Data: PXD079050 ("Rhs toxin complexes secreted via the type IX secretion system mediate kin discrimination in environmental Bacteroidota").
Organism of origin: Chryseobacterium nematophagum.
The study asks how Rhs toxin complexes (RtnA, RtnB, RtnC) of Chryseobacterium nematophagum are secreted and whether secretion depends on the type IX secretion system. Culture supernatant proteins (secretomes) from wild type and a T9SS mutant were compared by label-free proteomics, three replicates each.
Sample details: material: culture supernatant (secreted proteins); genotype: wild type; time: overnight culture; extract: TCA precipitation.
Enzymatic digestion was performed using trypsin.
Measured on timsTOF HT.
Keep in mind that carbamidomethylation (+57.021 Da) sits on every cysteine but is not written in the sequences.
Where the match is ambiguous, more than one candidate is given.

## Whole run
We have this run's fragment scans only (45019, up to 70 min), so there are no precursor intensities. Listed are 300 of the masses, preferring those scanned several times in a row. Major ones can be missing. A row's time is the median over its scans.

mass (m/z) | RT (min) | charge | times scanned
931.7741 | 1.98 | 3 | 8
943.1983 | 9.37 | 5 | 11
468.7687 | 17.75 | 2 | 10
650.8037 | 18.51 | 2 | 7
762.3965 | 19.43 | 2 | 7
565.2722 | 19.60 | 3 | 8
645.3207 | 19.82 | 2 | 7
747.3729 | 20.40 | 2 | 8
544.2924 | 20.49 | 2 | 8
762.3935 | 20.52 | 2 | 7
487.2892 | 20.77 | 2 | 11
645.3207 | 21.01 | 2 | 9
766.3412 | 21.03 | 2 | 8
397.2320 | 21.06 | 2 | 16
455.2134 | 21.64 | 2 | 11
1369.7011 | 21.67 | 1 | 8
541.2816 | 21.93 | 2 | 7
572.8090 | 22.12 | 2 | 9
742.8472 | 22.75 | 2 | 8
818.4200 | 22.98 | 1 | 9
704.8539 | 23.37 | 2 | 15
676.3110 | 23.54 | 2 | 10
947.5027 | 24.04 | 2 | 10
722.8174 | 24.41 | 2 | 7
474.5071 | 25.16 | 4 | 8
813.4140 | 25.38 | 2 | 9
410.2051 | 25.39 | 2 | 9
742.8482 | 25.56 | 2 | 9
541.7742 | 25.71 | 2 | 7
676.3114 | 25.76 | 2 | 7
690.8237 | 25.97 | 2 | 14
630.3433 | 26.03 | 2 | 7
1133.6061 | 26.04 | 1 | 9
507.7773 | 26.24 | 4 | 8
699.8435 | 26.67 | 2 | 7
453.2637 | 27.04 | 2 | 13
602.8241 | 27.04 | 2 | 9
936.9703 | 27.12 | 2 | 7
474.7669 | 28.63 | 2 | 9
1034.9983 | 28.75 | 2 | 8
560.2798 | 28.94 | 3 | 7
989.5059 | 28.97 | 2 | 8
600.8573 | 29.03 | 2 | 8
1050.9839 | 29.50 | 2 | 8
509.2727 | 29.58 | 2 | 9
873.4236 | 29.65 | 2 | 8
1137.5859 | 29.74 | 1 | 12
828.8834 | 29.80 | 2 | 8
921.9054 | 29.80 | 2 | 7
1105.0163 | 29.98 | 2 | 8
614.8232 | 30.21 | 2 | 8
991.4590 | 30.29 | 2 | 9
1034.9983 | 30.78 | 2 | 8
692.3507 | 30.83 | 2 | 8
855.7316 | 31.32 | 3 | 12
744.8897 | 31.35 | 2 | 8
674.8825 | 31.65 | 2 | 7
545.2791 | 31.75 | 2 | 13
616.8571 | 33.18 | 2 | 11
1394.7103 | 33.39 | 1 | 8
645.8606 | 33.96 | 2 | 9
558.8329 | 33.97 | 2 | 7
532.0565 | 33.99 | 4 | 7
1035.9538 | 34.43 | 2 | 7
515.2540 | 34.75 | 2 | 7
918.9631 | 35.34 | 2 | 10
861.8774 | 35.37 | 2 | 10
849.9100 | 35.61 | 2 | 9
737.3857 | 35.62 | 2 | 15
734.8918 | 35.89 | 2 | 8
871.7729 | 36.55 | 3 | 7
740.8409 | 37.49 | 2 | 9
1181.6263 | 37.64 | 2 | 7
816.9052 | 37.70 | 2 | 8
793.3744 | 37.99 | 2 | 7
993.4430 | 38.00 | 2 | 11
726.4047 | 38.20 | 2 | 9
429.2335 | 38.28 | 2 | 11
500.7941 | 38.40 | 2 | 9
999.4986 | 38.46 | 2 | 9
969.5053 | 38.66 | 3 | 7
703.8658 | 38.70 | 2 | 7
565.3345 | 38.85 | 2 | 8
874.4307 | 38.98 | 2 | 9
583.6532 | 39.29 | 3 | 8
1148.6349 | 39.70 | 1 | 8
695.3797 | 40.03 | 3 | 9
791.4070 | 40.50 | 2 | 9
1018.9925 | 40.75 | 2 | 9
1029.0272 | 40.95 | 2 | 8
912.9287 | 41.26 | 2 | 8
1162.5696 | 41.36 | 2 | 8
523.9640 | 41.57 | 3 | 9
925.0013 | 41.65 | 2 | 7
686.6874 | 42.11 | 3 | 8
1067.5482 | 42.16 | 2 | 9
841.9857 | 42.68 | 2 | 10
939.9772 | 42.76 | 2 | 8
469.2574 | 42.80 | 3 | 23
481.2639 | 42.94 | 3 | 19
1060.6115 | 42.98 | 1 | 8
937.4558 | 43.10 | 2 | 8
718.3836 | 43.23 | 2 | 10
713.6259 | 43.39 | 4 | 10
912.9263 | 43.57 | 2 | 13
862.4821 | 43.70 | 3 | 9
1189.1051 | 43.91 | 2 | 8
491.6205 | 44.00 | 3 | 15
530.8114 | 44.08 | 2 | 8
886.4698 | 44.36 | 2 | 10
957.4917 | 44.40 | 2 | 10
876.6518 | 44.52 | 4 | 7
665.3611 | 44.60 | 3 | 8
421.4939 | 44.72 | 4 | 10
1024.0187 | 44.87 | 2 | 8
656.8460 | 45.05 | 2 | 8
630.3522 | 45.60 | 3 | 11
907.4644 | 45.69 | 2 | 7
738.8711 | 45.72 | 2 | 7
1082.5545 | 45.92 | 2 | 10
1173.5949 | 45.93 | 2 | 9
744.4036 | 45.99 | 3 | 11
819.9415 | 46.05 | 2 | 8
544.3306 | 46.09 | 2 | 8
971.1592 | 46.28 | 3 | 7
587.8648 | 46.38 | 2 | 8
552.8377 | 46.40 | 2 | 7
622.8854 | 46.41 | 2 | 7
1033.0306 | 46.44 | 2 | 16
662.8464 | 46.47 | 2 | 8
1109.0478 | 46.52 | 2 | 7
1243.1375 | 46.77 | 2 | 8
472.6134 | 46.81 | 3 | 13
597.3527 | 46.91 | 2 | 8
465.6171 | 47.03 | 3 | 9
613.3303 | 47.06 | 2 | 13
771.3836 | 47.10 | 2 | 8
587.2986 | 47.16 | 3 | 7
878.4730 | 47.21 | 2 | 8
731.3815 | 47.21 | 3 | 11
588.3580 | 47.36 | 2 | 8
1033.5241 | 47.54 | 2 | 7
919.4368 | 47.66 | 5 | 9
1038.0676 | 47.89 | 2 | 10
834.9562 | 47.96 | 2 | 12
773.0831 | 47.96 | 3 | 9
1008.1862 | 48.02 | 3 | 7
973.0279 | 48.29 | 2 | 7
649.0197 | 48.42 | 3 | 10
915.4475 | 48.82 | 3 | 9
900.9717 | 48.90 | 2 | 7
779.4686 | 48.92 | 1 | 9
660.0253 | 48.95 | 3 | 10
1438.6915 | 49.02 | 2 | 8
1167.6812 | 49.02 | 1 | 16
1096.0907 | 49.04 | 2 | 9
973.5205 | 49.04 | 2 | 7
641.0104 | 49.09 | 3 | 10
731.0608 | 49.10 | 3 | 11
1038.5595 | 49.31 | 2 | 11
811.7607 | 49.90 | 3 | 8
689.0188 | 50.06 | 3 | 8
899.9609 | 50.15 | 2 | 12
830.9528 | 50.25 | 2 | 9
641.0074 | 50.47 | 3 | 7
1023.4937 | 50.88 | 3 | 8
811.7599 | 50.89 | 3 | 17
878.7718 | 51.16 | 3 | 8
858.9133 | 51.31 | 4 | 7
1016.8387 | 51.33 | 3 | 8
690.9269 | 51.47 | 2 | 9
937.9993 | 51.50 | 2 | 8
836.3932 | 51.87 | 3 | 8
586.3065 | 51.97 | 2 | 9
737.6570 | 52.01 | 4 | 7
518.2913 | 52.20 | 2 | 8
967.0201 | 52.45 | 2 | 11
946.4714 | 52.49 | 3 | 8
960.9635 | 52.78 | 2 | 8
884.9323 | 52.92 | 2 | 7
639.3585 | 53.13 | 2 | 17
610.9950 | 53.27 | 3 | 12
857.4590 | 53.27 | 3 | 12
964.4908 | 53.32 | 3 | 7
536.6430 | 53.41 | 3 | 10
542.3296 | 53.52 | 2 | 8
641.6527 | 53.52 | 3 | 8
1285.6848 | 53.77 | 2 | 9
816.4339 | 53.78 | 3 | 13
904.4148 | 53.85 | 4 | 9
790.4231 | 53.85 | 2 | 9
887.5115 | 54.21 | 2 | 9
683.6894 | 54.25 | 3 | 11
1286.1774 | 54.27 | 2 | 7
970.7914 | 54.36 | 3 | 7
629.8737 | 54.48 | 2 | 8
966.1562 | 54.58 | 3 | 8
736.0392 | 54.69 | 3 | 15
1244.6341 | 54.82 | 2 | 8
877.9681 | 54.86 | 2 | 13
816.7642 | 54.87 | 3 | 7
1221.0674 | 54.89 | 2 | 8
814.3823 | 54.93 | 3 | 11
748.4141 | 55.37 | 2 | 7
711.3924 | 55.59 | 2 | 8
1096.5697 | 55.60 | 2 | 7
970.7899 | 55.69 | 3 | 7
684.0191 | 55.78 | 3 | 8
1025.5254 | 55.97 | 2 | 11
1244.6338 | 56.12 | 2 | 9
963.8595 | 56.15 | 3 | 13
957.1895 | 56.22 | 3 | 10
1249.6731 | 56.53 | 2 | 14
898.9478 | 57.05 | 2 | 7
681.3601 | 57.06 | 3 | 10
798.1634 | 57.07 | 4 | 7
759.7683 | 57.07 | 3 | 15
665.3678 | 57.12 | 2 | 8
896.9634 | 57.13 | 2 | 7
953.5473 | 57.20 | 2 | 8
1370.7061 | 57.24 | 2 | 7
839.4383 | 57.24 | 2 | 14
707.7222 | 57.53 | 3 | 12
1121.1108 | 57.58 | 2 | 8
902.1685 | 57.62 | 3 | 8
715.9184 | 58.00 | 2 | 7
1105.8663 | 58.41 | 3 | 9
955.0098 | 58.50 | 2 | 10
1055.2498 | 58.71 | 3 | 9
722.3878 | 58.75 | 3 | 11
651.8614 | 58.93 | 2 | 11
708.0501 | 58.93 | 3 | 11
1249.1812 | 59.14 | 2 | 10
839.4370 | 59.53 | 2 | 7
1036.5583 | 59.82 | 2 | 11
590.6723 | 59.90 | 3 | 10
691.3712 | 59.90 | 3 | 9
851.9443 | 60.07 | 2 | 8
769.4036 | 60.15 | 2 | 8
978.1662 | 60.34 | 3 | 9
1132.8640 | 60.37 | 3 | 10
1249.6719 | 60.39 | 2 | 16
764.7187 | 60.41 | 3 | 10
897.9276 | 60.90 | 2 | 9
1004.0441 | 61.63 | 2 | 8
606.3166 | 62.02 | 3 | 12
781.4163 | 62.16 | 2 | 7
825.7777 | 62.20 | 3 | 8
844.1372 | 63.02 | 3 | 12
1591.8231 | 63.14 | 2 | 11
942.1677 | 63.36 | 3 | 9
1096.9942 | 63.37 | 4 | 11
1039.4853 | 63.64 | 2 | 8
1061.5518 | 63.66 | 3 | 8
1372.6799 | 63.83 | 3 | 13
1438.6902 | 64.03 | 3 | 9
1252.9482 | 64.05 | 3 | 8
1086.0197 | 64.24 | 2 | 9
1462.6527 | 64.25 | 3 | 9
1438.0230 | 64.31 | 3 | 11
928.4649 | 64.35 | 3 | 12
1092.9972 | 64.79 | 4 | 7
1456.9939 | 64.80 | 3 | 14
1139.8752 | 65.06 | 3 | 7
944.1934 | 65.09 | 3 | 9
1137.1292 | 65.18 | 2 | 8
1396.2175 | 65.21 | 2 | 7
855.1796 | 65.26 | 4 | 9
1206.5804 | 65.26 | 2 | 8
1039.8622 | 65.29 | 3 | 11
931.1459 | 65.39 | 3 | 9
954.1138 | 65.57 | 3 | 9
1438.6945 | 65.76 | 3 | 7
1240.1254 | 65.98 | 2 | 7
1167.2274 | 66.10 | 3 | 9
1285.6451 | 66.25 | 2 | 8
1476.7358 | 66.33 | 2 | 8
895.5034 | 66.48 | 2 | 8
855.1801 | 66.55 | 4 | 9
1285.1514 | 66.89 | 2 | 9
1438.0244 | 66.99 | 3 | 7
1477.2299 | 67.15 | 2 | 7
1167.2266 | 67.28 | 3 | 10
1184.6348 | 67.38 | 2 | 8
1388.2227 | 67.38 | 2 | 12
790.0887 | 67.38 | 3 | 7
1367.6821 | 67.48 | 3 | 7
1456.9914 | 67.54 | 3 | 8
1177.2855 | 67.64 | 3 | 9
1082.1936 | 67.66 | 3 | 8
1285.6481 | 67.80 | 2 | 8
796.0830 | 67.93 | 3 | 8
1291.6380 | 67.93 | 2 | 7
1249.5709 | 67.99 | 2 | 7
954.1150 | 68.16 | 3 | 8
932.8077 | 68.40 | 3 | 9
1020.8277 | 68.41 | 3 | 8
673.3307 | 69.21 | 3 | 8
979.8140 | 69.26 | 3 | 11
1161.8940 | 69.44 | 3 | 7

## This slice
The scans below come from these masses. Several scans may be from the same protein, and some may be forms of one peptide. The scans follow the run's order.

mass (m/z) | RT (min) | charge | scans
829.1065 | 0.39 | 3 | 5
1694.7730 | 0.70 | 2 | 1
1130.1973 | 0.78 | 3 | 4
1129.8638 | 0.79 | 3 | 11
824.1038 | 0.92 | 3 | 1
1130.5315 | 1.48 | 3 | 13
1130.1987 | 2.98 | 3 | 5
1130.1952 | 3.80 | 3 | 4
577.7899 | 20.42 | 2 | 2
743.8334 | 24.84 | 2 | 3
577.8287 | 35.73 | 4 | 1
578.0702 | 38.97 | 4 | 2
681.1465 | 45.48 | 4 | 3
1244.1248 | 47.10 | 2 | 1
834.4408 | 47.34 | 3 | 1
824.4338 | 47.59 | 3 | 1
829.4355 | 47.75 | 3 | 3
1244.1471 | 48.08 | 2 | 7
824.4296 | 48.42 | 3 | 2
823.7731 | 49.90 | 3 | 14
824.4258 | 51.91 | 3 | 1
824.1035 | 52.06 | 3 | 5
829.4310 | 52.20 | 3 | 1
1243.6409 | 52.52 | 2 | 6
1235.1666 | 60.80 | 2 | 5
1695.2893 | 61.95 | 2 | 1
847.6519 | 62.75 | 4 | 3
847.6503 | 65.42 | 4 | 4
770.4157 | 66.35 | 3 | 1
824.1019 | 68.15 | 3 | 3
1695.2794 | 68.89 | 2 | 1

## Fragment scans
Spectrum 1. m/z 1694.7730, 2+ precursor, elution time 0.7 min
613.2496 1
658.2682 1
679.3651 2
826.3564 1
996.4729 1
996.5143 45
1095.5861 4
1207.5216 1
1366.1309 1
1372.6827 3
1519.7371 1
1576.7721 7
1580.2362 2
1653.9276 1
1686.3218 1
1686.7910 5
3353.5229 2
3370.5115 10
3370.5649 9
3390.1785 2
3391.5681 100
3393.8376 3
Assignments: y5 at 679.3651, y8 at 996.5143, y9 at 1095.5861, y11 at 1372.6827, y12 at 1519.7371, y13 at 1576.7721, y22^2+ at 1366.1309, b6 at 658.2682, b7-18 at 826.3564
Sequences that fit:
  ETQNANWTNFYSNIQ[+0.9840]GFNYVPGYEYVLR - 30%
  ETQNANWTN[+0.9840]FYSNIQGFNYVPGYEYVLR - 25%
  ETQNANWTNFYSN[+0.9840]IQGFNYVPGYEYVLR - 25%
These differ only in where the modification sits.

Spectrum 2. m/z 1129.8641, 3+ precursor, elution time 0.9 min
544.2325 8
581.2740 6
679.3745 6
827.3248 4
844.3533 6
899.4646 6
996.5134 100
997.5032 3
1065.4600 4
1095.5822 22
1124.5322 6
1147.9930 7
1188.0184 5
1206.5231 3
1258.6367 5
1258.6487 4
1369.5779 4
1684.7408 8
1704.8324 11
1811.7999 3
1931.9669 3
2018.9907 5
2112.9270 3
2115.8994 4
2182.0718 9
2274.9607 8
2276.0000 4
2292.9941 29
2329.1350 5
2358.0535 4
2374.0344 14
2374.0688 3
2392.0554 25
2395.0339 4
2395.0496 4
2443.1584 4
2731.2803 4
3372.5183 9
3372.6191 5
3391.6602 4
Assignments: y5 at 679.3745, y7 at 899.4646, y8 at 996.5134, y9 at 1095.5822, y10 at 1258.6487, y14 at 1704.8324, y16 at 1931.9669, y17 at 2018.9907, y18 at 2182.0718, y19 at 2329.1350, y20 at 2443.1584, b5 at 544.2325, b7 at 844.3533, b10 at 1206.5231, b11 at 1369.5779, b15 at 1811.7999, b19 at 2292.9941, b20 at 2392.0554, b7-17 at 827.3248, b18-17 at 2112.9270, b19-18 at 2274.9607, b19-17 at 2276.0000, b20-18 at 2374.0688
Sequences that fit:
  ETQNANWTNFYSNIQGFNYVPGYEYVLR - 99%

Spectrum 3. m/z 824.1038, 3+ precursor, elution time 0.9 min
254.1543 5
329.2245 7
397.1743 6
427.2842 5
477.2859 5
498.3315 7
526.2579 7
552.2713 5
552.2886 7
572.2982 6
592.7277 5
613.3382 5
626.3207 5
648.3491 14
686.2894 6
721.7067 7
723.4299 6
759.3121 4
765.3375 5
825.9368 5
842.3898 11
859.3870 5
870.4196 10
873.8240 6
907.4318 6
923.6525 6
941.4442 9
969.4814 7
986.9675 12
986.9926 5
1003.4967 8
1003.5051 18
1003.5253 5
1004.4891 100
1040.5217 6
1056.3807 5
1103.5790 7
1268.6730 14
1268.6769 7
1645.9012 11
Assignments: y5 at 648.3491, y7 at 907.4318, y8 at 1004.4891, y9 at 1103.5790, y9^2+ at 552.2886, y18^2+ at 986.9926, b4 at 427.2842, b5 at 498.3315, b7 at 723.4299, b13 at 1268.6730
Sequences that fit:
  TLIVAPQTAGCVGVVPMQCLQ[+0.9840]VK - 80%

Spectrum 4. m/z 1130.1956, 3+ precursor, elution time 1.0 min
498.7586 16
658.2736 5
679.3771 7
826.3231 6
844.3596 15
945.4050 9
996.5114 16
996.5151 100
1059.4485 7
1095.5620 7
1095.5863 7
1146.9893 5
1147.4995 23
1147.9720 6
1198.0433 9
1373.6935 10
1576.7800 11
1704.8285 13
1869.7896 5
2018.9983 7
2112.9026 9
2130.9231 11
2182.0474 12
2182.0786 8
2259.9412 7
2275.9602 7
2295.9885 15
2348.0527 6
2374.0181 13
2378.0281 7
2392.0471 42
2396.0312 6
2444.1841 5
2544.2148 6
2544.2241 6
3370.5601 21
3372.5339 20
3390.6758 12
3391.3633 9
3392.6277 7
Assignments: y5 at 679.3771, y8 at 996.5151, y8^2+ at 498.7586, y9 at 1095.5863, y13 at 1576.7800, y14 at 1704.8285, y17 at 2018.9983, y18 at 2182.0474, y21 at 2544.2148, b6 at 658.2736, b7 at 844.3596, b8 at 945.4050, b9 at 1059.4485, b20 at 2392.0471, b18-17 at 2112.9026, b19-17 at 2275.9602
Sequences that fit:
  ETQNANWTNFYSNIQGFNYVPGYEYVLR at M+1 - 75%
  ETQNANWTN[+0.9840]FYSNIQGFNYVPGYEYVLR - 5%

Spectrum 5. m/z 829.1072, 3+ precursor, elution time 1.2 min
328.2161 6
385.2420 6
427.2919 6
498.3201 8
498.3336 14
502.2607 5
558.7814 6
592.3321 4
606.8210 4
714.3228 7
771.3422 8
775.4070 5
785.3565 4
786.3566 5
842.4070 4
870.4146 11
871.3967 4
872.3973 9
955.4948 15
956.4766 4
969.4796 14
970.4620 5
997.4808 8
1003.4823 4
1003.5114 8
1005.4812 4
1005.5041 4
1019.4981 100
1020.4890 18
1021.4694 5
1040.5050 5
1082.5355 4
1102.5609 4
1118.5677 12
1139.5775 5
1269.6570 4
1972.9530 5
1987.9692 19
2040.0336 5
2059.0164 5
Assignments: y6 at 775.4070, y8 at 1019.4981, y9 at 1118.5677, y18 at 1987.9692, y19 at 2059.0164, b4 at 427.2919, b5 at 498.3336, y8-64 at 955.4948
Sequences that fit:
  TLIVAPQTAGCVGVVPM[+15.9949]QCLQVK - 60%

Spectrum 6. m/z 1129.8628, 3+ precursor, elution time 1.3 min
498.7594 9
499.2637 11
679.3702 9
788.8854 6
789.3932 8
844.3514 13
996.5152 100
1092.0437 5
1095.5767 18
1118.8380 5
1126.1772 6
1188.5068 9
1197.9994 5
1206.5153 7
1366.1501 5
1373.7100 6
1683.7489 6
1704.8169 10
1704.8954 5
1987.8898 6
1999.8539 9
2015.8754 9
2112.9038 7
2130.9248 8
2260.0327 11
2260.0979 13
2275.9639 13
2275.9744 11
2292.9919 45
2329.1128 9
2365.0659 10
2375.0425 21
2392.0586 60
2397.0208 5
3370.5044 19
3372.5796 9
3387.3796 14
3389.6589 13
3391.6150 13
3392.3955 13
The same precursor as scan 2 and at about the same time. Recurring here: scan 2's b10, b19, b20, y5, y8, y9, y14 and y19.
Assignments: y5 at 679.3702, y8 at 996.5152, y8^2+ at 498.7594, y9 at 1095.5767, y13^2+ at 788.8854, y14 at 1704.8169, y19 at 2329.1128, b7 at 844.3514, b10 at 1206.5153, b14 at 1683.7489, b17 at 2015.8754, b19 at 2292.9919, b20 at 2392.0586, b10-18 at 1188.5068, b18-17 at 2112.9038, b19-17 at 2275.9639, b20-17 at 2375.0425, a17 at 1987.8898, y8^2+ 13C at 499.2637, y13^2+ 13C at 789.3932
Sequences that fit:
  ETQNANWTNFYSNIQGFNYVPGYEYVLR - 90%

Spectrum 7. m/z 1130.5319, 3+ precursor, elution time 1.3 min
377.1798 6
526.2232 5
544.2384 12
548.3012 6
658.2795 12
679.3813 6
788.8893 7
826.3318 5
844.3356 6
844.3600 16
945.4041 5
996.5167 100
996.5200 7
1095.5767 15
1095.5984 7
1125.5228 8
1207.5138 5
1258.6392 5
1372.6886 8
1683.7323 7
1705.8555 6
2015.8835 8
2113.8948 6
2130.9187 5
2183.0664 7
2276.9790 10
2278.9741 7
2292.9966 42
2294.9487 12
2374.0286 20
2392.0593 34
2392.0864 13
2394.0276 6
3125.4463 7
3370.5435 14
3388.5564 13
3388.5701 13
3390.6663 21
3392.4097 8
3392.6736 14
Assignments: y5 at 679.3813, y8 at 996.5167, y9 at 1095.5767, y9^2+ at 548.3012, y10 at 1258.6392, y11 at 1372.6886, y13^2+ at 788.8893, b5 at 544.2384, b6 at 658.2795, b7 at 844.3600, b8 at 945.4041, b10 at 1207.5138, b18 at 2130.9187, b5-18 at 526.2232, b7-18 at 826.3318, b18-17 at 2113.8948, b19-17 at 2276.9790, p at 3388.5564, internal NYV at 377.1798
Sequences that fit:
  ETQNANWTN[+0.9840]FYSNIQGFNYVPGYEYVLR at M+1 - 60%
  ETQNANWTNFYSNIQ[+0.9840]GFNYVPGYEYVLR at M+1 - 20%

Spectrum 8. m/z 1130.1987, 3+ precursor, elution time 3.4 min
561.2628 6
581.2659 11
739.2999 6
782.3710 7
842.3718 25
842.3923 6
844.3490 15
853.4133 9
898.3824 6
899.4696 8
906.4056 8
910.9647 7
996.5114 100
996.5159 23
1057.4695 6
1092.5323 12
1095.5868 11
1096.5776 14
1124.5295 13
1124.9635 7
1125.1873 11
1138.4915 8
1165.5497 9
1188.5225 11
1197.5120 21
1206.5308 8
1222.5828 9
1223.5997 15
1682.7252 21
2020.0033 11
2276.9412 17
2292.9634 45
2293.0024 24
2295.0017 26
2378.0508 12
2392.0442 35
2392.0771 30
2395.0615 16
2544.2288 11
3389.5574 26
Assignments: y7 at 899.4696, y8 at 996.5159, y9 at 1095.5868, y14^2+ at 853.4133, y17 at 2020.0033, y19^2+ at 1165.5497, y20^2+ at 1222.5828, b7 at 844.3490, b10 at 1206.5308, b10-18 at 1188.5225, b19-17 at 2276.9412, p-17^3+ at 1124.5295
Sequences that fit:
  ETQNANWTNFYSNIQGFN[+0.9840]YVPGYEYVLR - 35%
  ETQNANWTNFYSNIQ[+0.9840]GFNYVPGYEYVLR - 5%
These differ only in where the modification sits.

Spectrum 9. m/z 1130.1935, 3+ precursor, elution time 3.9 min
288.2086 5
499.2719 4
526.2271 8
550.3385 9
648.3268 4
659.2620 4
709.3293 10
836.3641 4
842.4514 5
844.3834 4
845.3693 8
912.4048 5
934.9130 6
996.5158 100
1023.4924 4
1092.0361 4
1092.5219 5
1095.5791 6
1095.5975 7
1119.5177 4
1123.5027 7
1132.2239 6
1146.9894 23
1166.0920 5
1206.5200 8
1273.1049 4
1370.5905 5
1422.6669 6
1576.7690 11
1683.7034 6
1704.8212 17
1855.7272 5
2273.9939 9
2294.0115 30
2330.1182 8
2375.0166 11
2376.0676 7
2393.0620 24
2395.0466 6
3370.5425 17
Assignments: y2 at 288.2086, y4 at 550.3385, y6 at 842.4514, y8 at 996.5158, y9 at 1095.5791, y13 at 1576.7690, y14 at 1704.8212, y18^2+ at 1092.0361, y19 at 2330.1182, y21^2+ at 1273.1049, b10 at 1206.5200, b19 at 2294.0115, b20 at 2393.0620, b5-18 at 526.2271, b20-18 at 2375.0166, b20-17 at 2376.0676
Sequences that fit:
  ETQNANWTNFYSN[+0.9840]IQGFNYVPGYEYVLR - 50%
  ETQNANWTNFYSNIQGFNYVPGYEYVLR at M+1 - 20%
  ETQNANWTNFYSNIQ[+0.9840]GFNYVPGYEYVLR - 10%

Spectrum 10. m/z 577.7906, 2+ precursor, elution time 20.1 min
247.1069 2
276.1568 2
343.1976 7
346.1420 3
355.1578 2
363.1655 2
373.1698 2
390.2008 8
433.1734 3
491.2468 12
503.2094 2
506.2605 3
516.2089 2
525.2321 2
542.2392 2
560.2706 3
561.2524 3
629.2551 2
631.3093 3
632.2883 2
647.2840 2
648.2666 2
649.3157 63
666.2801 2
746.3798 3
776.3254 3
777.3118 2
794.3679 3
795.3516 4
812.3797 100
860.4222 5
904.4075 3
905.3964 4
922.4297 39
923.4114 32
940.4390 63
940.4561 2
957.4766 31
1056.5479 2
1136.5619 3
Assignments: y2 at 276.1568, y3 at 390.2008, y4 at 491.2468, y6 at 649.3157, y7 at 812.3797, y8 at 940.4390, b3 at 343.1976, b4 at 506.2605, y3-17 at 373.1698, y5-17 at 561.2524, y6-18 at 631.3093, y6-17 at 632.2883, y7-18 at 794.3679, y7-17 at 795.3516, y8-18 at 922.4297, y8-17 at 923.4114, b5-17 at 560.2706, internal QYA at 363.1655
Sequences that fit:
  TLQYASTNEK - 99%

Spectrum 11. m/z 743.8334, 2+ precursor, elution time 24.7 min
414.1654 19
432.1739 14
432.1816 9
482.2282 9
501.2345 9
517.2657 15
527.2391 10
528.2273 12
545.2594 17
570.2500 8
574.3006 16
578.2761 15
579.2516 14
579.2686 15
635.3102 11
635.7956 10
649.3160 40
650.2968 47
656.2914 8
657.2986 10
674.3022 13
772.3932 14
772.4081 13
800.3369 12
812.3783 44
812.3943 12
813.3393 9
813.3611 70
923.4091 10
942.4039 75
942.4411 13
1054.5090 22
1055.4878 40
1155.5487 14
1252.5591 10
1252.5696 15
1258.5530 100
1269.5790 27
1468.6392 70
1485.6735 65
Assignments: y5 at 579.2686, y6 at 650.2968, y7 at 813.3611, y8 at 942.4039, y9 at 1055.4878, y11^2+ at 635.7956, b4 at 432.1739, b5 at 545.2594, b6 at 674.3022, y10-17^2+ at 570.2500, y11-18 at 1252.5696, b4-18 at 414.1654, b5-18 at 527.2391, b5-17 at 528.2273, b6-18 at 656.2914, a5 at 517.2657
Sequences that fit:
  SENTLQ[+0.9840]YASTN[+0.9840]EK - 50%
  SENTLQ[+0.9840]YASTNEK at M+1 - 45%
A deamidated peptide is hard to tell from a heavier isotope of the unmodified one.

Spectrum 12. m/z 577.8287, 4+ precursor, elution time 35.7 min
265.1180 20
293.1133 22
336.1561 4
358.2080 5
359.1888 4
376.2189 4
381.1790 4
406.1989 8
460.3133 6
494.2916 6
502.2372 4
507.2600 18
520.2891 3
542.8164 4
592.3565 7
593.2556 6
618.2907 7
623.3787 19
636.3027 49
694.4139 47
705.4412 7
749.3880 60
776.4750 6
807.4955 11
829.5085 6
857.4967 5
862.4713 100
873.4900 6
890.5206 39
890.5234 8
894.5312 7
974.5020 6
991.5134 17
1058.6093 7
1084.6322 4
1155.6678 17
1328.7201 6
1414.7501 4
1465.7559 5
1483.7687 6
Assignments: y4 at 460.3133, y5 at 623.3787, y6 at 694.4139, y7 at 807.4955, y8 at 894.5312, y19^2+ at 991.5134, b5 at 592.3565, b6 at 705.4412, b7 at 776.4750, b8 at 890.5206, b9^2+ at 494.2916, b10 at 1084.6322, b10^2+ at 542.8164, b11 at 1155.6678, b14 at 1414.7501, b8-17 at 873.4900, b15-18 at 1483.7687, internal AYT at 336.1561, internal PPAD at 381.1790
Sequences that fit:
  VKVQHIANPPADGSSIAYTLVK - 99%

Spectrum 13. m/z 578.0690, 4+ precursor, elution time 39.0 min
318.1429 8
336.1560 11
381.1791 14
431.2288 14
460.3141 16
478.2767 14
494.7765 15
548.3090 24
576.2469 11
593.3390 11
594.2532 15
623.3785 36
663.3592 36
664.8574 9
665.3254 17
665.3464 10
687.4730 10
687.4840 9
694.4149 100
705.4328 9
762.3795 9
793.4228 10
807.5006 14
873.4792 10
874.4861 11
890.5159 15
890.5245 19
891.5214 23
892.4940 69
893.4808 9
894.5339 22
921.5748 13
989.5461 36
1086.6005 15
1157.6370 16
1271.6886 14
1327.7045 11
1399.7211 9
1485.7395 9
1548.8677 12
Compared with scan 12, the neutral mass is about 0.96 Da heavier. Shared peaks include that scan's y4, y5, y6, y7 and y8. Shifted by that mass, divided by the ion's charge: scan 12's b9^2+ to 494.7765.
Assignments: y4 at 460.3141, y5 at 623.3785, y6 at 694.4149, y7 at 807.5006, y8 at 894.5339, b5 at 593.3390, b8 at 891.5214, b9^2+ at 494.7765, b12 at 1271.6886, b13^2+ at 664.8574, y16-18^2+ at 793.4228, b8-18 at 873.4792, b8-17 at 874.4861, b15-17 at 1485.7395, internal AYT at 336.1560, internal PPAD at 381.1791
Sequences that fit:
  VKVQ[+0.9840]HIANPPADGSSIAYTLVK - 65%
  VKVQHIAN[+0.9840]PPADGSSIAYTLVK - 15%
These differ only in where the modification sits.

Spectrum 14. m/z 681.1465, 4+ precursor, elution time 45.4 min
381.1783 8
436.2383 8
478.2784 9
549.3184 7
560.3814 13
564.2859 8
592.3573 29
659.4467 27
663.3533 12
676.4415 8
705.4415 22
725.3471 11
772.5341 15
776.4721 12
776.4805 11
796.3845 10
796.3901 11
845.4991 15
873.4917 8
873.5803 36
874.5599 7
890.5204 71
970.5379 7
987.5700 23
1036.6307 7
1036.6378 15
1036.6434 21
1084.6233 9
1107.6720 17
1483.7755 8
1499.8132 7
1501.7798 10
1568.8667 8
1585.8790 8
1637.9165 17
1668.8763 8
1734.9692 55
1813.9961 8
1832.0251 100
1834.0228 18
Compared with scan 12, the neutral mass is about 413.27 Da heavier. The peaks in common include that scan's b5, b6, b7, b8 and b10. Moved by the same mass: that scan's y4 to 873.5803 (y8 here), y5 to 1036.6378 (y9 here), y6 to 1107.6720 (y10 here).
Assignments: y5 at 560.3814, y6 at 659.4467, y7 at 772.5341, y8 at 873.5803, y9 at 1036.6378, y10 at 1107.6720, y16 at 1637.9165, y17 at 1734.9692, y18 at 1832.0251, b5 at 592.3573, b6 at 705.4415, b7 at 776.4805, b8 at 890.5204, b9 at 987.5700, b10 at 1084.6233, b15 at 1501.7798, y18-18 at 1813.9961, b8-17 at 873.4917, b9-17 at 970.5379, b15-18 at 1483.7755, b17-17 at 1668.8763, internal PPAD at 381.1783, internal VQHI at 478.2784
Sequences that fit:
  VKVQHIANPPADGSSIAYTLVKVVSK - 90%

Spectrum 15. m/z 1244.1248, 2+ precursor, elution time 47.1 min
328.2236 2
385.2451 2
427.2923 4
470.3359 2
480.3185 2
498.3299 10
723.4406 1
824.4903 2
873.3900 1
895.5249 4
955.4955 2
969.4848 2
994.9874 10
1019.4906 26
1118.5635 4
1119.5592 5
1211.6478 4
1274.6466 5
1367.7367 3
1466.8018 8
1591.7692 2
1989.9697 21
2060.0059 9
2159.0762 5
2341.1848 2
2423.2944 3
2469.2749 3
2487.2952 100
Assignments: y9 at 1119.5592, y14 at 1591.7692, y18^2+ at 994.9874, y19 at 2060.0059, y20 at 2159.0762, b3 at 328.2236, b4 at 427.2923, b5 at 498.3299, b7 at 723.4406, b8 at 824.4903, b9 at 895.5249, b12 at 1211.6478, b14 at 1367.7367, b15 at 1466.8018, b5-18 at 480.3185, a5 at 470.3359
Sequences that fit:
  TLIVAPQTAGCVGVVPM[+15.9949]Q[+0.9840]CLQVK at M+1 - 90%

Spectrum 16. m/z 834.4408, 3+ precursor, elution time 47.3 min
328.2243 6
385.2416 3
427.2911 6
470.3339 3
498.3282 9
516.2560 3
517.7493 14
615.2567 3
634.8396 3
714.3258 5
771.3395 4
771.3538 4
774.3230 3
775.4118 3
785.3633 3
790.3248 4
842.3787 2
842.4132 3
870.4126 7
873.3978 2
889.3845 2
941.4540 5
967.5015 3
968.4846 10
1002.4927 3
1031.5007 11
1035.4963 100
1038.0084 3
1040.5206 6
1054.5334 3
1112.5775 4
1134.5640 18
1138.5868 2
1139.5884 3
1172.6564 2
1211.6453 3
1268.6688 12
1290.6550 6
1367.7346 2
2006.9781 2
Assignments: y6 at 775.4118, y8 at 1035.4963, y9 at 1134.5640, y11 at 1290.6550, y18^2+ at 1002.4927, y19^2+ at 1038.0084, b3 at 328.2243, b4 at 427.2911, b5 at 498.3282, b11 at 1112.5775, b12 at 1211.6453, b13 at 1268.6688, b14 at 1367.7346, a5 at 470.3339, internal PQTAGC at 615.2567, internal PM[+31.9898]QCLQ at 790.3248
Sequences that fit:
  TLIVAPQTAGCVGVVPM[+31.9898]QCLQVK - 40%

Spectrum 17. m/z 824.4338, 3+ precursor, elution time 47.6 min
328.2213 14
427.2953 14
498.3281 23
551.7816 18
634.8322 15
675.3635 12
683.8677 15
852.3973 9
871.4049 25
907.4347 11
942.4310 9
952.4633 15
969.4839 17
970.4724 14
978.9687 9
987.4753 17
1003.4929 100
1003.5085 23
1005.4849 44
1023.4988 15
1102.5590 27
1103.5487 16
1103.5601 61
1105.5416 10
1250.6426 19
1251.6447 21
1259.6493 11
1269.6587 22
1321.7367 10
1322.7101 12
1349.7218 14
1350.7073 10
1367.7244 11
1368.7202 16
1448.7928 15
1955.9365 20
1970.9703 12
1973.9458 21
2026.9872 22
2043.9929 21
Assignments: y7 at 907.4347, y9 at 1103.5601, y11 at 1259.6493, y19 at 2043.9929, b3 at 328.2213, b4 at 427.2953, b5 at 498.3281, b14 at 1367.7244, y8-17 at 987.4753, y18-17 at 1955.9365, y19-17 at 2026.9872, b13-18 at 1250.6426, b13-17 at 1251.6447, b14-18 at 1349.7218, b14-17 at 1350.7073, b15-18 at 1448.7928, b14 13C at 1368.7202
Sequences that fit:
  TLIVAPQTAGCVGVVPMQCLQ[+0.9840]VK at M+1 - 50%
  TLIVAPQ[+0.9840]TAGCVGVVPMQ[+0.9840]CLQVK - 20%
  TLIVAPQ[+0.9840]TAGCVGVVPMQCLQ[+0.9840]VK - 15%

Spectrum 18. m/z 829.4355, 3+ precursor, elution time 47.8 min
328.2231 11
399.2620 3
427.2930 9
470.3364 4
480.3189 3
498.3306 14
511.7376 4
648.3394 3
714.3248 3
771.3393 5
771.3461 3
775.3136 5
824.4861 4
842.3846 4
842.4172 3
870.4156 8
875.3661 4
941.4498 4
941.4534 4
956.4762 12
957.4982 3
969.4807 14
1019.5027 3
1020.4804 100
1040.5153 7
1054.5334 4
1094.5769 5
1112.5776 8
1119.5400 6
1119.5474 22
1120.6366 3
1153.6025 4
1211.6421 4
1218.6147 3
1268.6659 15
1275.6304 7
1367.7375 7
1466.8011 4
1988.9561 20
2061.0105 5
Assignments: y5 at 648.3394, y8 at 1020.4804, y9 at 1119.5474, y10 at 1218.6147, y11 at 1275.6304, y18 at 1988.9561, b3 at 328.2231, b4 at 427.2930, b5 at 498.3306, b8 at 824.4861, b11 at 1112.5776, b12 at 1211.6421, b13 at 1268.6659, b14 at 1367.7375, b15 at 1466.8011, b5-18 at 480.3189, b11-18 at 1094.5769, a5 at 470.3364, internal PM[+15.9949]QCLQ[+0.9840] at 775.3136
Sequences that fit:
  TLIVAPQTAGCVGVVPM[+15.9949]QCLQ[+0.9840]VK - 80%

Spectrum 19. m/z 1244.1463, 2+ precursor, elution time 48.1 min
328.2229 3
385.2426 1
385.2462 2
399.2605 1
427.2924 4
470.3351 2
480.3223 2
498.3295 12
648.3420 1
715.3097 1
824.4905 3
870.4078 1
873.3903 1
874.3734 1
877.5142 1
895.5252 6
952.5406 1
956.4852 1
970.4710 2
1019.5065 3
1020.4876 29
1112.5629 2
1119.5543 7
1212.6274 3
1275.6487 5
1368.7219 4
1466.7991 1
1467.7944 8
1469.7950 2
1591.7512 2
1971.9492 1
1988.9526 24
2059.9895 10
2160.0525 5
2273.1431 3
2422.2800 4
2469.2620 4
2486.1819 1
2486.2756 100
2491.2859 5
Assignments: y5 at 648.3420, y8 at 1020.4876, y9 at 1119.5543, y11 at 1275.6487, y14 at 1591.7512, y18 at 1988.9526, y19 at 2059.9895, b3 at 328.2229, b4 at 427.2924, b5 at 498.3295, b8 at 824.4905, b9 at 895.5252, b10 at 952.5406, b11 at 1112.5629, b15 at 1466.7991, y8-64 at 956.4852, y18-17 at 1971.9492, b5-18 at 480.3223, b9-18 at 877.5142, a5 at 470.3351, p at 2486.2756, b15 13C at 1467.7944
Sequences that fit:
  TLIVAPQTAGCVGVVPM[+15.9949]QCLQ[+0.9840]VK at M+1 - 90%

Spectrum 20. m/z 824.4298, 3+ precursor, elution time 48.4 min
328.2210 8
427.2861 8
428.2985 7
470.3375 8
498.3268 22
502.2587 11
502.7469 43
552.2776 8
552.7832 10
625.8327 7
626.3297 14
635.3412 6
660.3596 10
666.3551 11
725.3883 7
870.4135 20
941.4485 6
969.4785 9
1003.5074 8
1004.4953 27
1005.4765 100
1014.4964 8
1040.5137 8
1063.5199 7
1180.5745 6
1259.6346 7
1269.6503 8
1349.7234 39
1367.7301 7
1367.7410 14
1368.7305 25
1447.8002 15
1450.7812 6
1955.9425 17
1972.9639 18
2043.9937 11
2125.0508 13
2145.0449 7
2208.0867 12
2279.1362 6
Assignments: y8 at 1004.4953, y8^2+ at 502.7469, y9^2+ at 552.2776, y11 at 1259.6346, y18 at 1972.9639, y19 at 2043.9937, b3 at 328.2210, b4 at 427.2861, b5 at 498.3268, b14 at 1367.7301, y18-17 at 1955.9425, y20-18 at 2125.0508, y20-17^2+ at 1063.5199, b14-18 at 1349.7234, b21-17 at 2208.0867, y9^2+ 13C at 552.7832, b14 13C at 1368.7305
Sequences that fit:
  TLIVAPQTAGCVGVVPMQ[+0.9840]CLQVK at M+1 - 70%
  TLIVAPQ[+0.9840]TAGCVGVVPMQ[+0.9840]CLQVK - 10%
  TLIVAPQ[+0.9840]TAGCVGVVPMQCLQ[+0.9840]VK - 5%

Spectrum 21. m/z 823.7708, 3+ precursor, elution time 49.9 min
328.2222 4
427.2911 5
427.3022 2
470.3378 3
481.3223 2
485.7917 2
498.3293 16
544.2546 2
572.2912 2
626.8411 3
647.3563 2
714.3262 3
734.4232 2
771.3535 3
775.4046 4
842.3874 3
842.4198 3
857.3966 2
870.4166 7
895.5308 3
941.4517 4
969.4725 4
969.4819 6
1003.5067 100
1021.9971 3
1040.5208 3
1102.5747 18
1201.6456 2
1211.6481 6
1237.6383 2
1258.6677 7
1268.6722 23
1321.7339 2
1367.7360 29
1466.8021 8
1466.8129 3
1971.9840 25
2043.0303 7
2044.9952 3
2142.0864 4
Assignments: y5 at 647.3563, y8 at 1003.5067, y9 at 1102.5747, y10 at 1201.6456, y11 at 1258.6677, y18 at 1971.9840, y19 at 2043.0303, y20 at 2142.0864, b3 at 328.2222, b4 at 427.2911, b5 at 498.3293, b9 at 895.5308, b12 at 1211.6481, b13 at 1268.6722, b14 at 1367.7360, b15 at 1466.8021, a5 at 470.3378
Sequences that fit:
  TLIVAPQTAGCVGVVPMQCLQVK - 90%

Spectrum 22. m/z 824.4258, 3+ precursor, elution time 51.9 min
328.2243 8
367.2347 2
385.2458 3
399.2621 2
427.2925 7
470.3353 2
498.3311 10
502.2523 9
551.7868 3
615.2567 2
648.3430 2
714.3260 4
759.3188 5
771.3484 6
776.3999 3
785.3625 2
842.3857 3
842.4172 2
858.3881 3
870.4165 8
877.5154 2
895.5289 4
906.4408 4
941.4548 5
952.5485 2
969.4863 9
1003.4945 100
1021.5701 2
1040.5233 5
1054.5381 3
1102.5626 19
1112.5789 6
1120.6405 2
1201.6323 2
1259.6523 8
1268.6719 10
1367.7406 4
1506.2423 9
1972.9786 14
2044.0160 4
Assignments: y5 at 648.3430, y6 at 776.3999, y11 at 1259.6523, y18 at 1972.9786, y19 at 2044.0160, b3 at 328.2243, b4 at 427.2925, b5 at 498.3311, b9 at 895.5289, b10 at 952.5485, b11 at 1112.5789, b13 at 1268.6719, b14 at 1367.7406, b9-18 at 877.5154, a5 at 470.3353, internal PQTAGC at 615.2567, internal PMQCLQ[+0.9840] at 759.3188
Sequences that fit:
  TLIVAPQTAGCVGVVPMQCLQ[+0.9840]VK at M+1 - 85%

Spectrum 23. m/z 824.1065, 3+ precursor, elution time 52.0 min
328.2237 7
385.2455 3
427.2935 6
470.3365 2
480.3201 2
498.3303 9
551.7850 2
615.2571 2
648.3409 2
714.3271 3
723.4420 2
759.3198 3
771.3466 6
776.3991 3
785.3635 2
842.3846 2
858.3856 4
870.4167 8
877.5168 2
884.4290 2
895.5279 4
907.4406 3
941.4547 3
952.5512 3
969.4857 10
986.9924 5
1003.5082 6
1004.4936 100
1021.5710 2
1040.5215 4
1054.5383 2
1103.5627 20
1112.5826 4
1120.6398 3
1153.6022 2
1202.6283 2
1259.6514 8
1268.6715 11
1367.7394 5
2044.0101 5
Against scan 21, this peptide measures about 1.01 Da heavier. Shared peaks include scan 21's b3, b4, b5, b9, b13 and b14. Moved by the same mass: scan 21's y8 to 1004.4936, y9 to 1103.5627, y10 to 1202.6283, y11 to 1259.6514, y19 to 2044.0101.
Assignments: y5 at 648.3409, y6 at 776.3991, y7 at 907.4406, y8 at 1004.4936, y9 at 1103.5627, y10 at 1202.6283, y11 at 1259.6514, y18^2+ at 986.9924, y19 at 2044.0101, b3 at 328.2237, b4 at 427.2935, b5 at 498.3303, b7 at 723.4420, b9 at 895.5279, b10 at 952.5512, b11 at 1112.5826, b13 at 1268.6715, b14 at 1367.7394, b5-18 at 480.3201, b9-18 at 877.5168, a5 at 470.3365, internal PQTAGC at 615.2571, internal PMQCLQ[+0.9840] at 759.3198
Sequences that fit:
  TLIVAPQTAGCVGVVPMQCLQ[+0.9840]VK - 90%

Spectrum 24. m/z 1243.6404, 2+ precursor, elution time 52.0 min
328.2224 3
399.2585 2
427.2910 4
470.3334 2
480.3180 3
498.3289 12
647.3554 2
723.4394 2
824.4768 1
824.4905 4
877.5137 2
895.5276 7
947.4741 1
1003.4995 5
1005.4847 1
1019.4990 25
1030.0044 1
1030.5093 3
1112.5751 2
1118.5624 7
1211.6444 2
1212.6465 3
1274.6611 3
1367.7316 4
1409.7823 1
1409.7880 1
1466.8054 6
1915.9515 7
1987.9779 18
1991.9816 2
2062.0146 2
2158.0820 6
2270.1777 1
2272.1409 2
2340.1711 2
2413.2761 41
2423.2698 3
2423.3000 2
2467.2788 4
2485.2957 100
Assignments: y5 at 647.3554, y8 at 1019.4990, y9 at 1118.5624, y11 at 1274.6611, y18 at 1987.9779, y19^2+ at 1030.0044, y20 at 2158.0820, b3 at 328.2224, b4 at 427.2910, b5 at 498.3289, b7 at 723.4394, b8 at 824.4905, b9 at 895.5276, b11 at 1112.5751, b12 at 1211.6444, b14 at 1367.7316, b15 at 1466.8054, b5-18 at 480.3180, b9-18 at 877.5137, a5 at 470.3334, p at 2485.2957, y19^2+ 13C at 1030.5093, b12 13C at 1212.6465
Sequences that fit:
  TLIVAPQTAGCVGVVPM[+15.9949]QCLQVK at M+1 - 90%

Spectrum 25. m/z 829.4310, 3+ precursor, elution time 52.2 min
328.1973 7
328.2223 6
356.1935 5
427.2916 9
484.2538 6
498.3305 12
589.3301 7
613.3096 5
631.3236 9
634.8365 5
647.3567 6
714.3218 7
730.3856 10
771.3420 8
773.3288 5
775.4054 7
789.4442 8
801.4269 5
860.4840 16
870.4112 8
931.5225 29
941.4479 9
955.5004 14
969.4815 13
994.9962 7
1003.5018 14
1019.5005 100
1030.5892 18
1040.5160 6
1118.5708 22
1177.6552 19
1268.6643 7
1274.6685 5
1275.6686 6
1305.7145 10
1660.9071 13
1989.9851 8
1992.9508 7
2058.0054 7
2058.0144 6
Assignments: y5 at 647.3567, y6 at 775.4054, y8 at 1019.5005, y9 at 1118.5708, y11 at 1274.6685, b3 at 328.2223, b4 at 427.2916, b5 at 498.3305, b13 at 1268.6643, y8-64 at 955.5004, y11 13C at 1275.6686
Sequences that fit:
  TLIVAPQTAGCVGVVPM[+15.9949]QCLQVK at M+1 - 65%
  TLIVAPQ[+0.9840]TAGCVGVVPM[+15.9949]QCLQVK - 15%

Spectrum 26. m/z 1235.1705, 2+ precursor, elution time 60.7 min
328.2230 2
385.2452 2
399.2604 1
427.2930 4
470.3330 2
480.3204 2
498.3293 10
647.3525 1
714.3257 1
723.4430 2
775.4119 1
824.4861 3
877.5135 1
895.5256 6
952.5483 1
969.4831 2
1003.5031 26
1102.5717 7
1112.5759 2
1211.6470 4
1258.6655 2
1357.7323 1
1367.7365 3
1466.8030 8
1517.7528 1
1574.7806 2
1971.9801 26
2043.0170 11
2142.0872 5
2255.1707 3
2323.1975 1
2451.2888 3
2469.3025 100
Same neutral mass as scan 21, in a different charge state, but 11 min later. Shared peaks include scan 21's b15, y5, y8, y9, y11, y18, y19 and y20.
Assignments: y5 at 647.3525, y6 at 775.4119, y8 at 1003.5031, y9 at 1102.5717, y11 at 1258.6655, y12 at 1357.7323, y13 at 1517.7528, y14 at 1574.7806, y18 at 1971.9801, y19 at 2043.0170, y20 at 2142.0872, y21 at 2255.1707, b3 at 328.2230, b4 at 427.2930, b5 at 498.3293, b7 at 723.4430, b8 at 824.4861, b9 at 895.5256, b10 at 952.5483, b11 at 1112.5759, b12 at 1211.6470, b14 at 1367.7365, b15 at 1466.8030, b22 at 2323.1975, b5-18 at 480.3204, b9-18 at 877.5135, a5 at 470.3330, p at 2469.3025
Sequences that fit:
  TLIVAPQTAGCVGVVPMQCLQVK - 90%

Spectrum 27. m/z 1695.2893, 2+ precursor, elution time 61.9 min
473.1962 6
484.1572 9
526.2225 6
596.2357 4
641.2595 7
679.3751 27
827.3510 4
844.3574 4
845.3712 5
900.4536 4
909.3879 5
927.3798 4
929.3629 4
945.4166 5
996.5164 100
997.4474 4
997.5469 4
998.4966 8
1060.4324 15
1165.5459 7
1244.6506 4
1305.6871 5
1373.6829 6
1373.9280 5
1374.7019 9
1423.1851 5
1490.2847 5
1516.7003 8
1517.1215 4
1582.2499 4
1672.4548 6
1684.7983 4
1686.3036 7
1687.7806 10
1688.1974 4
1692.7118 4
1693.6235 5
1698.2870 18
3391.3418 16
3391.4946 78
Assignments: y5 at 679.3751, y8 at 996.5164, y11 at 1373.6829, y19^2+ at 1165.5459, b4 at 473.1962, b7 at 844.3574, b8 at 945.4166, b9 at 1060.4324, y14-18 at 1687.7806, b5-18 at 526.2225, b6-17 at 641.2595, b8-18 at 927.3798
Sequences that fit:
  ETQNANWTN[+0.9840]FYSNIQGFN[+0.9840]YVPGYEYVLR - 35%
  ETQNANWTN[+0.9840]FYSNIQGFNYVPGYEYVLR at M+1 - 25%
  ETQNANWTNFYSNIQGFN[+0.9840]YVPGYEYVLR at M+1 - 20%
A deamidated peptide is hard to tell from a heavier isotope of the unmodified one.

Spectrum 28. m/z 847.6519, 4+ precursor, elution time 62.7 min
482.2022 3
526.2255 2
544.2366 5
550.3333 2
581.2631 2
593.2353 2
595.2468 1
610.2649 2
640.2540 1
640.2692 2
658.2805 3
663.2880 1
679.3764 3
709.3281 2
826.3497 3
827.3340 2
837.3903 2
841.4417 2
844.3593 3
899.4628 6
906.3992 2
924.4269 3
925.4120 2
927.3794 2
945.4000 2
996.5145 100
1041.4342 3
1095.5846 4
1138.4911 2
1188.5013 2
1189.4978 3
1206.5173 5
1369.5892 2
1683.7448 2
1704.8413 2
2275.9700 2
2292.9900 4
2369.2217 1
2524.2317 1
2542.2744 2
Same neutral mass as scan 2, in a different charge state, but 62 min later. The peaks in common include scan 2's b10, b11, b19, y5, y7, y8, y9 and y14.
Assignments: y4 at 550.3333, y5 at 679.3764, y7 at 899.4628, y8 at 996.5145, y9 at 1095.5846, y14 at 1704.8413, b5 at 544.2366, b6 at 658.2805, b7 at 844.3593, b8 at 945.4000, b10 at 1206.5173, b11 at 1369.5892, b14 at 1683.7448, b19 at 2292.9900, b5-18 at 526.2255, b6-18 at 640.2692, b7-18 at 826.3497, b7-17 at 827.3340, b9-18 at 1041.4342, b10-18 at 1188.5013, b10-17 at 1189.4978, b19-17 at 2275.9700, internal GFNY at 482.2022
Sequences that fit:
  ETQNANWTNFYSNIQGFNYVPGYEYVLR - 90%

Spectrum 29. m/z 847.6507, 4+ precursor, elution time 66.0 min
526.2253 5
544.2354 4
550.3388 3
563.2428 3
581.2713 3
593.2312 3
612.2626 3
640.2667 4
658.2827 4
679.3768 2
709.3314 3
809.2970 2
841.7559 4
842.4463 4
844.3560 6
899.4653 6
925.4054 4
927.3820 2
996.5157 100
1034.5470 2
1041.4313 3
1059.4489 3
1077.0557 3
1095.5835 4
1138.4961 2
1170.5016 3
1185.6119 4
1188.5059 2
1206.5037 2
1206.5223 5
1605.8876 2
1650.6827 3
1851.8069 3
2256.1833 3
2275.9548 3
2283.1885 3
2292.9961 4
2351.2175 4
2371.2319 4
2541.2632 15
The same neutral mass as scan 2, in a different charge state, but 65 min later. The peaks in common include scan 2's b5, b7, b10, b19, y5, y7, y8 and y9.
Assignments: y4 at 550.3388, y5 at 679.3768, y6 at 842.4463, y7 at 899.4653, y8 at 996.5157, y9 at 1095.5835, b5 at 544.2354, b6 at 658.2827, b7 at 844.3560, b9 at 1059.4489, b10 at 1206.5223, b19 at 2292.9961, b5-18 at 526.2253, b6-18 at 640.2667, b8-18 at 927.3820, b9-18 at 1041.4313, b10-18 at 1188.5059, b16-17 at 1851.8069, b19-17 at 2275.9548
Sequences that fit:
  ETQNANWTNFYSNIQGFNYVPGYEYVLR - 90%

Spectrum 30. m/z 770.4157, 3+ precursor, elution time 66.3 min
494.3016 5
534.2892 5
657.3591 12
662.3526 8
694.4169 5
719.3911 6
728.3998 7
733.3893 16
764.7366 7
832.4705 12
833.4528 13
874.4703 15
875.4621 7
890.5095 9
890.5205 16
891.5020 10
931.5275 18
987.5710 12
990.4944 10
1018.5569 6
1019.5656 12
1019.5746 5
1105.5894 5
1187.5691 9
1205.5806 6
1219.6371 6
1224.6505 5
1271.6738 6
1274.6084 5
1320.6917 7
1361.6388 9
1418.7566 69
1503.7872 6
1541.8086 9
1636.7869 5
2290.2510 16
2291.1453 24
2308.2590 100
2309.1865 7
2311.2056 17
Assignments: y6 at 694.4169, y12 at 1224.6505, y14 at 1418.7566, y21^2+ at 1105.5894, b8 at 891.5020, b12 at 1271.6738, b8-17 at 874.4703, p-17^3+ at 764.7366
Sequences that fit:
  VKVQ[+0.9840]HIANPPADGSSIAYTLVK - 35%
  VKVQHIAN[+0.9840]PPADGSSIAYTLVK - 15%
  VKVQHIANPPADGSSIAYTLVK at M+1 - 5%

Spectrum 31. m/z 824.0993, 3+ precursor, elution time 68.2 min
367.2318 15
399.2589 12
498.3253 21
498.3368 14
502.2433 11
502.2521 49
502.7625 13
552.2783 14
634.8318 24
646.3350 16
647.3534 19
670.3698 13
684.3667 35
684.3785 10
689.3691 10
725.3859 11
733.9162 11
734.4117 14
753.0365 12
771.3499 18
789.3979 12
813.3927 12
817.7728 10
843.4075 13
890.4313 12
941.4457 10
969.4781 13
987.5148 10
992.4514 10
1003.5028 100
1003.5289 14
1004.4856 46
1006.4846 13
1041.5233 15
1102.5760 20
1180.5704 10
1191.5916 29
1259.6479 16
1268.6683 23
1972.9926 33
Assignments: y5 at 647.3534, y8 at 1003.5028, y8^2+ at 502.2521, y9 at 1102.5760, b5 at 498.3253, b13 at 1268.6683, p-18^3+ at 817.7728
Sequences that fit:
  TLIVAPQTAGCVGVVPMQCLQVK at M+1 - 35%
  TLIVAPQTAGCVGVVPMQ[+0.9840]CLQVK - 15%
A deamidated peptide is hard to tell from a heavier isotope of the unmodified one.

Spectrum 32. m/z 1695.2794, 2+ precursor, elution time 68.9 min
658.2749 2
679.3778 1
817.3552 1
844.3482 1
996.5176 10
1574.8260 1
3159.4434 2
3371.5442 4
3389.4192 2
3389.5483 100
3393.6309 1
Assignments: y5 at 679.3778, y8 at 996.5176, b6 at 658.2749, b7 at 844.3482
Sequences that fit:
  ETQNANWTNFYSN[+0.9840]IQGFNYVPGYEYVLR at M+1 - 10%
  ETQNANWTN[+0.9840]FYSNIQ[+0.9840]GFNYVPGYEYVLR - 10%
  ETQNANWTNFYSN[+0.9840]IQ[+0.9840]GFNYVPGYEYVLR - 10%
  ETQNANWTN[+0.9840]FYSN[+0.9840]IQGFNYVPGYEYVLR - 5%

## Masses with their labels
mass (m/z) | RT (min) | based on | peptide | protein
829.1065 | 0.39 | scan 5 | TLIVAPQTAGCVGVVPM[+15.9949]QCLQVK (uncertain) | DUF4377 domain-containing protein (A0A3M7LDV6), if the peptide is right
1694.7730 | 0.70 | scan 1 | ETQNANWTNFYSNIQ[+0.9840]GFNYVPGYEYVLR (site uncertain) | DUF4377 domain-containing protein (A0A3M7LDV6)
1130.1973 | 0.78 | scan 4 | ETQNANWTNFYSNIQGFNYVPGYEYVLR at M+1 (uncertain) | DUF4377 domain-containing protein (A0A3M7LDV6), if the peptide is right
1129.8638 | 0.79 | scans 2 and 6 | ETQNANWTNFYSNIQGFNYVPGYEYVLR | DUF4377 domain-containing protein (A0A3M7LDV6)
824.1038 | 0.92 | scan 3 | TLIVAPQTAGCVGVVPMQCLQ[+0.9840]VK (uncertain) | DUF4377 domain-containing protein (A0A3M7LDV6), if the peptide is right
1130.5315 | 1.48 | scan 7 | ETQNANWTN[+0.9840]FYSNIQGFNYVPGYEYVLR at M+1 (uncertain) | DUF4377 domain-containing protein (A0A3M7LDV6), if the peptide is right
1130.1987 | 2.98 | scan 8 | ETQNANWTNFYSNIQGFN[+0.9840]YVPGYEYVLR (only a guess) | DUF4377 domain-containing protein (A0A3M7LDV6), if the peptide is right
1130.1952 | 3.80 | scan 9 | ETQNANWTNFYSN[+0.9840]IQGFNYVPGYEYVLR (only a guess) | DUF4377 domain-containing protein (A0A3M7LDV6), if the peptide is right
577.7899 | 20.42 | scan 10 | TLQYASTNEK | DUF4377 domain-containing protein (A0A3M7LDV6)
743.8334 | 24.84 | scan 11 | SENTLQ[+0.9840]YASTN[+0.9840]EK (uncertain) | DUF4377 domain-containing protein (A0A3M7LDV6)
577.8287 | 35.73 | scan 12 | VKVQHIANPPADGSSIAYTLVK | DUF4377 domain-containing protein (A0A3M7LDV6)
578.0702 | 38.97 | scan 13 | VKVQ[+0.9840]HIANPPADGSSIAYTLVK (uncertain) | DUF4377 domain-containing protein (A0A3M7LDV6), if the peptide is right
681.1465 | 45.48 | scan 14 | VKVQHIANPPADGSSIAYTLVKVVSK | DUF4377 domain-containing protein (A0A3M7LDV6)
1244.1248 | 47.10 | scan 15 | TLIVAPQTAGCVGVVPM[+15.9949]Q[+0.9840]CLQVK at M+1 | DUF4377 domain-containing protein (A0A3M7LDV6)
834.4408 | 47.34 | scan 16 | TLIVAPQTAGCVGVVPM[+31.9898]QCLQVK (only a guess) | DUF4377 domain-containing protein (A0A3M7LDV6), if the peptide is right
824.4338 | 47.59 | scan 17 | TLIVAPQTAGCVGVVPMQCLQ[+0.9840]VK at M+1 (modification uncertain) | DUF4377 domain-containing protein (A0A3M7LDV6)
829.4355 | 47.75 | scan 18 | TLIVAPQTAGCVGVVPM[+15.9949]QCLQ[+0.9840]VK (uncertain) | DUF4377 domain-containing protein (A0A3M7LDV6), if the peptide is right
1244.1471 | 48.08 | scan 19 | TLIVAPQTAGCVGVVPM[+15.9949]QCLQ[+0.9840]VK at M+1 | DUF4377 domain-containing protein (A0A3M7LDV6)
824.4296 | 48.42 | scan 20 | TLIVAPQTAGCVGVVPMQ[+0.9840]CLQVK at M+1 (modification uncertain) | DUF4377 domain-containing protein (A0A3M7LDV6)
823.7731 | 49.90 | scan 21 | TLIVAPQTAGCVGVVPMQCLQVK | DUF4377 domain-containing protein (A0A3M7LDV6)
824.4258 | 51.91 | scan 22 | TLIVAPQTAGCVGVVPMQCLQ[+0.9840]VK at M+1 | DUF4377 domain-containing protein (A0A3M7LDV6)
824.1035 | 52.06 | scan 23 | TLIVAPQTAGCVGVVPMQCLQ[+0.9840]VK | DUF4377 domain-containing protein (A0A3M7LDV6)
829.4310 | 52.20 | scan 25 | TLIVAPQTAGCVGVVPM[+15.9949]QCLQVK at M+1 (uncertain) | DUF4377 domain-containing protein (A0A3M7LDV6), if the peptide is right
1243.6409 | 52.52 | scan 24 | TLIVAPQTAGCVGVVPM[+15.9949]QCLQVK at M+1 | DUF4377 domain-containing protein (A0A3M7LDV6)
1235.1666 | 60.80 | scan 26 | TLIVAPQTAGCVGVVPMQCLQVK | DUF4377 domain-containing protein (A0A3M7LDV6)
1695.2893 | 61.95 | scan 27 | ETQNANWTN[+0.9840]FYSNIQGFN[+0.9840]YVPGYEYVLR (only a guess) | DUF4377 domain-containing protein (A0A3M7LDV6), if the peptide is right
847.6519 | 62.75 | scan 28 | ETQNANWTNFYSNIQGFNYVPGYEYVLR | DUF4377 domain-containing protein (A0A3M7LDV6)
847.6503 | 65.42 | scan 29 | ETQNANWTNFYSNIQGFNYVPGYEYVLR | DUF4377 domain-containing protein (A0A3M7LDV6)
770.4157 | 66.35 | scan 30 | VKVQ[+0.9840]HIANPPADGSSIAYTLVK (only a guess) | DUF4377 domain-containing protein (A0A3M7LDV6), if the peptide is right
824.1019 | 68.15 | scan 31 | TLIVAPQTAGCVGVVPMQCLQVK at M+1 (only a guess) | DUF4377 domain-containing protein (A0A3M7LDV6), if the peptide is right
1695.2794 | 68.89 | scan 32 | ETQNANWTNFYSN[+0.9840]IQGFNYVPGYEYVLR at M+1 (only a guess) | DUF4377 domain-containing protein (A0A3M7LDV6), if the peptide is right

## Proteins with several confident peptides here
- Scans 1, 2, 6, 10, 11, 12, 14, 15, 17, 19, 20, 21, 22, 23, 24, 26, 28 and 29: 6 peptides of DUF4377 domain-containing protein (D1632_09285, A0A3M7LDV6). These scans cover residues 28-117 of its 120 residues. Scans 3, 4, 5, 7, 8, 9, 13, 16, 18, 25, 27, 30, 31 and 32 may belong here too.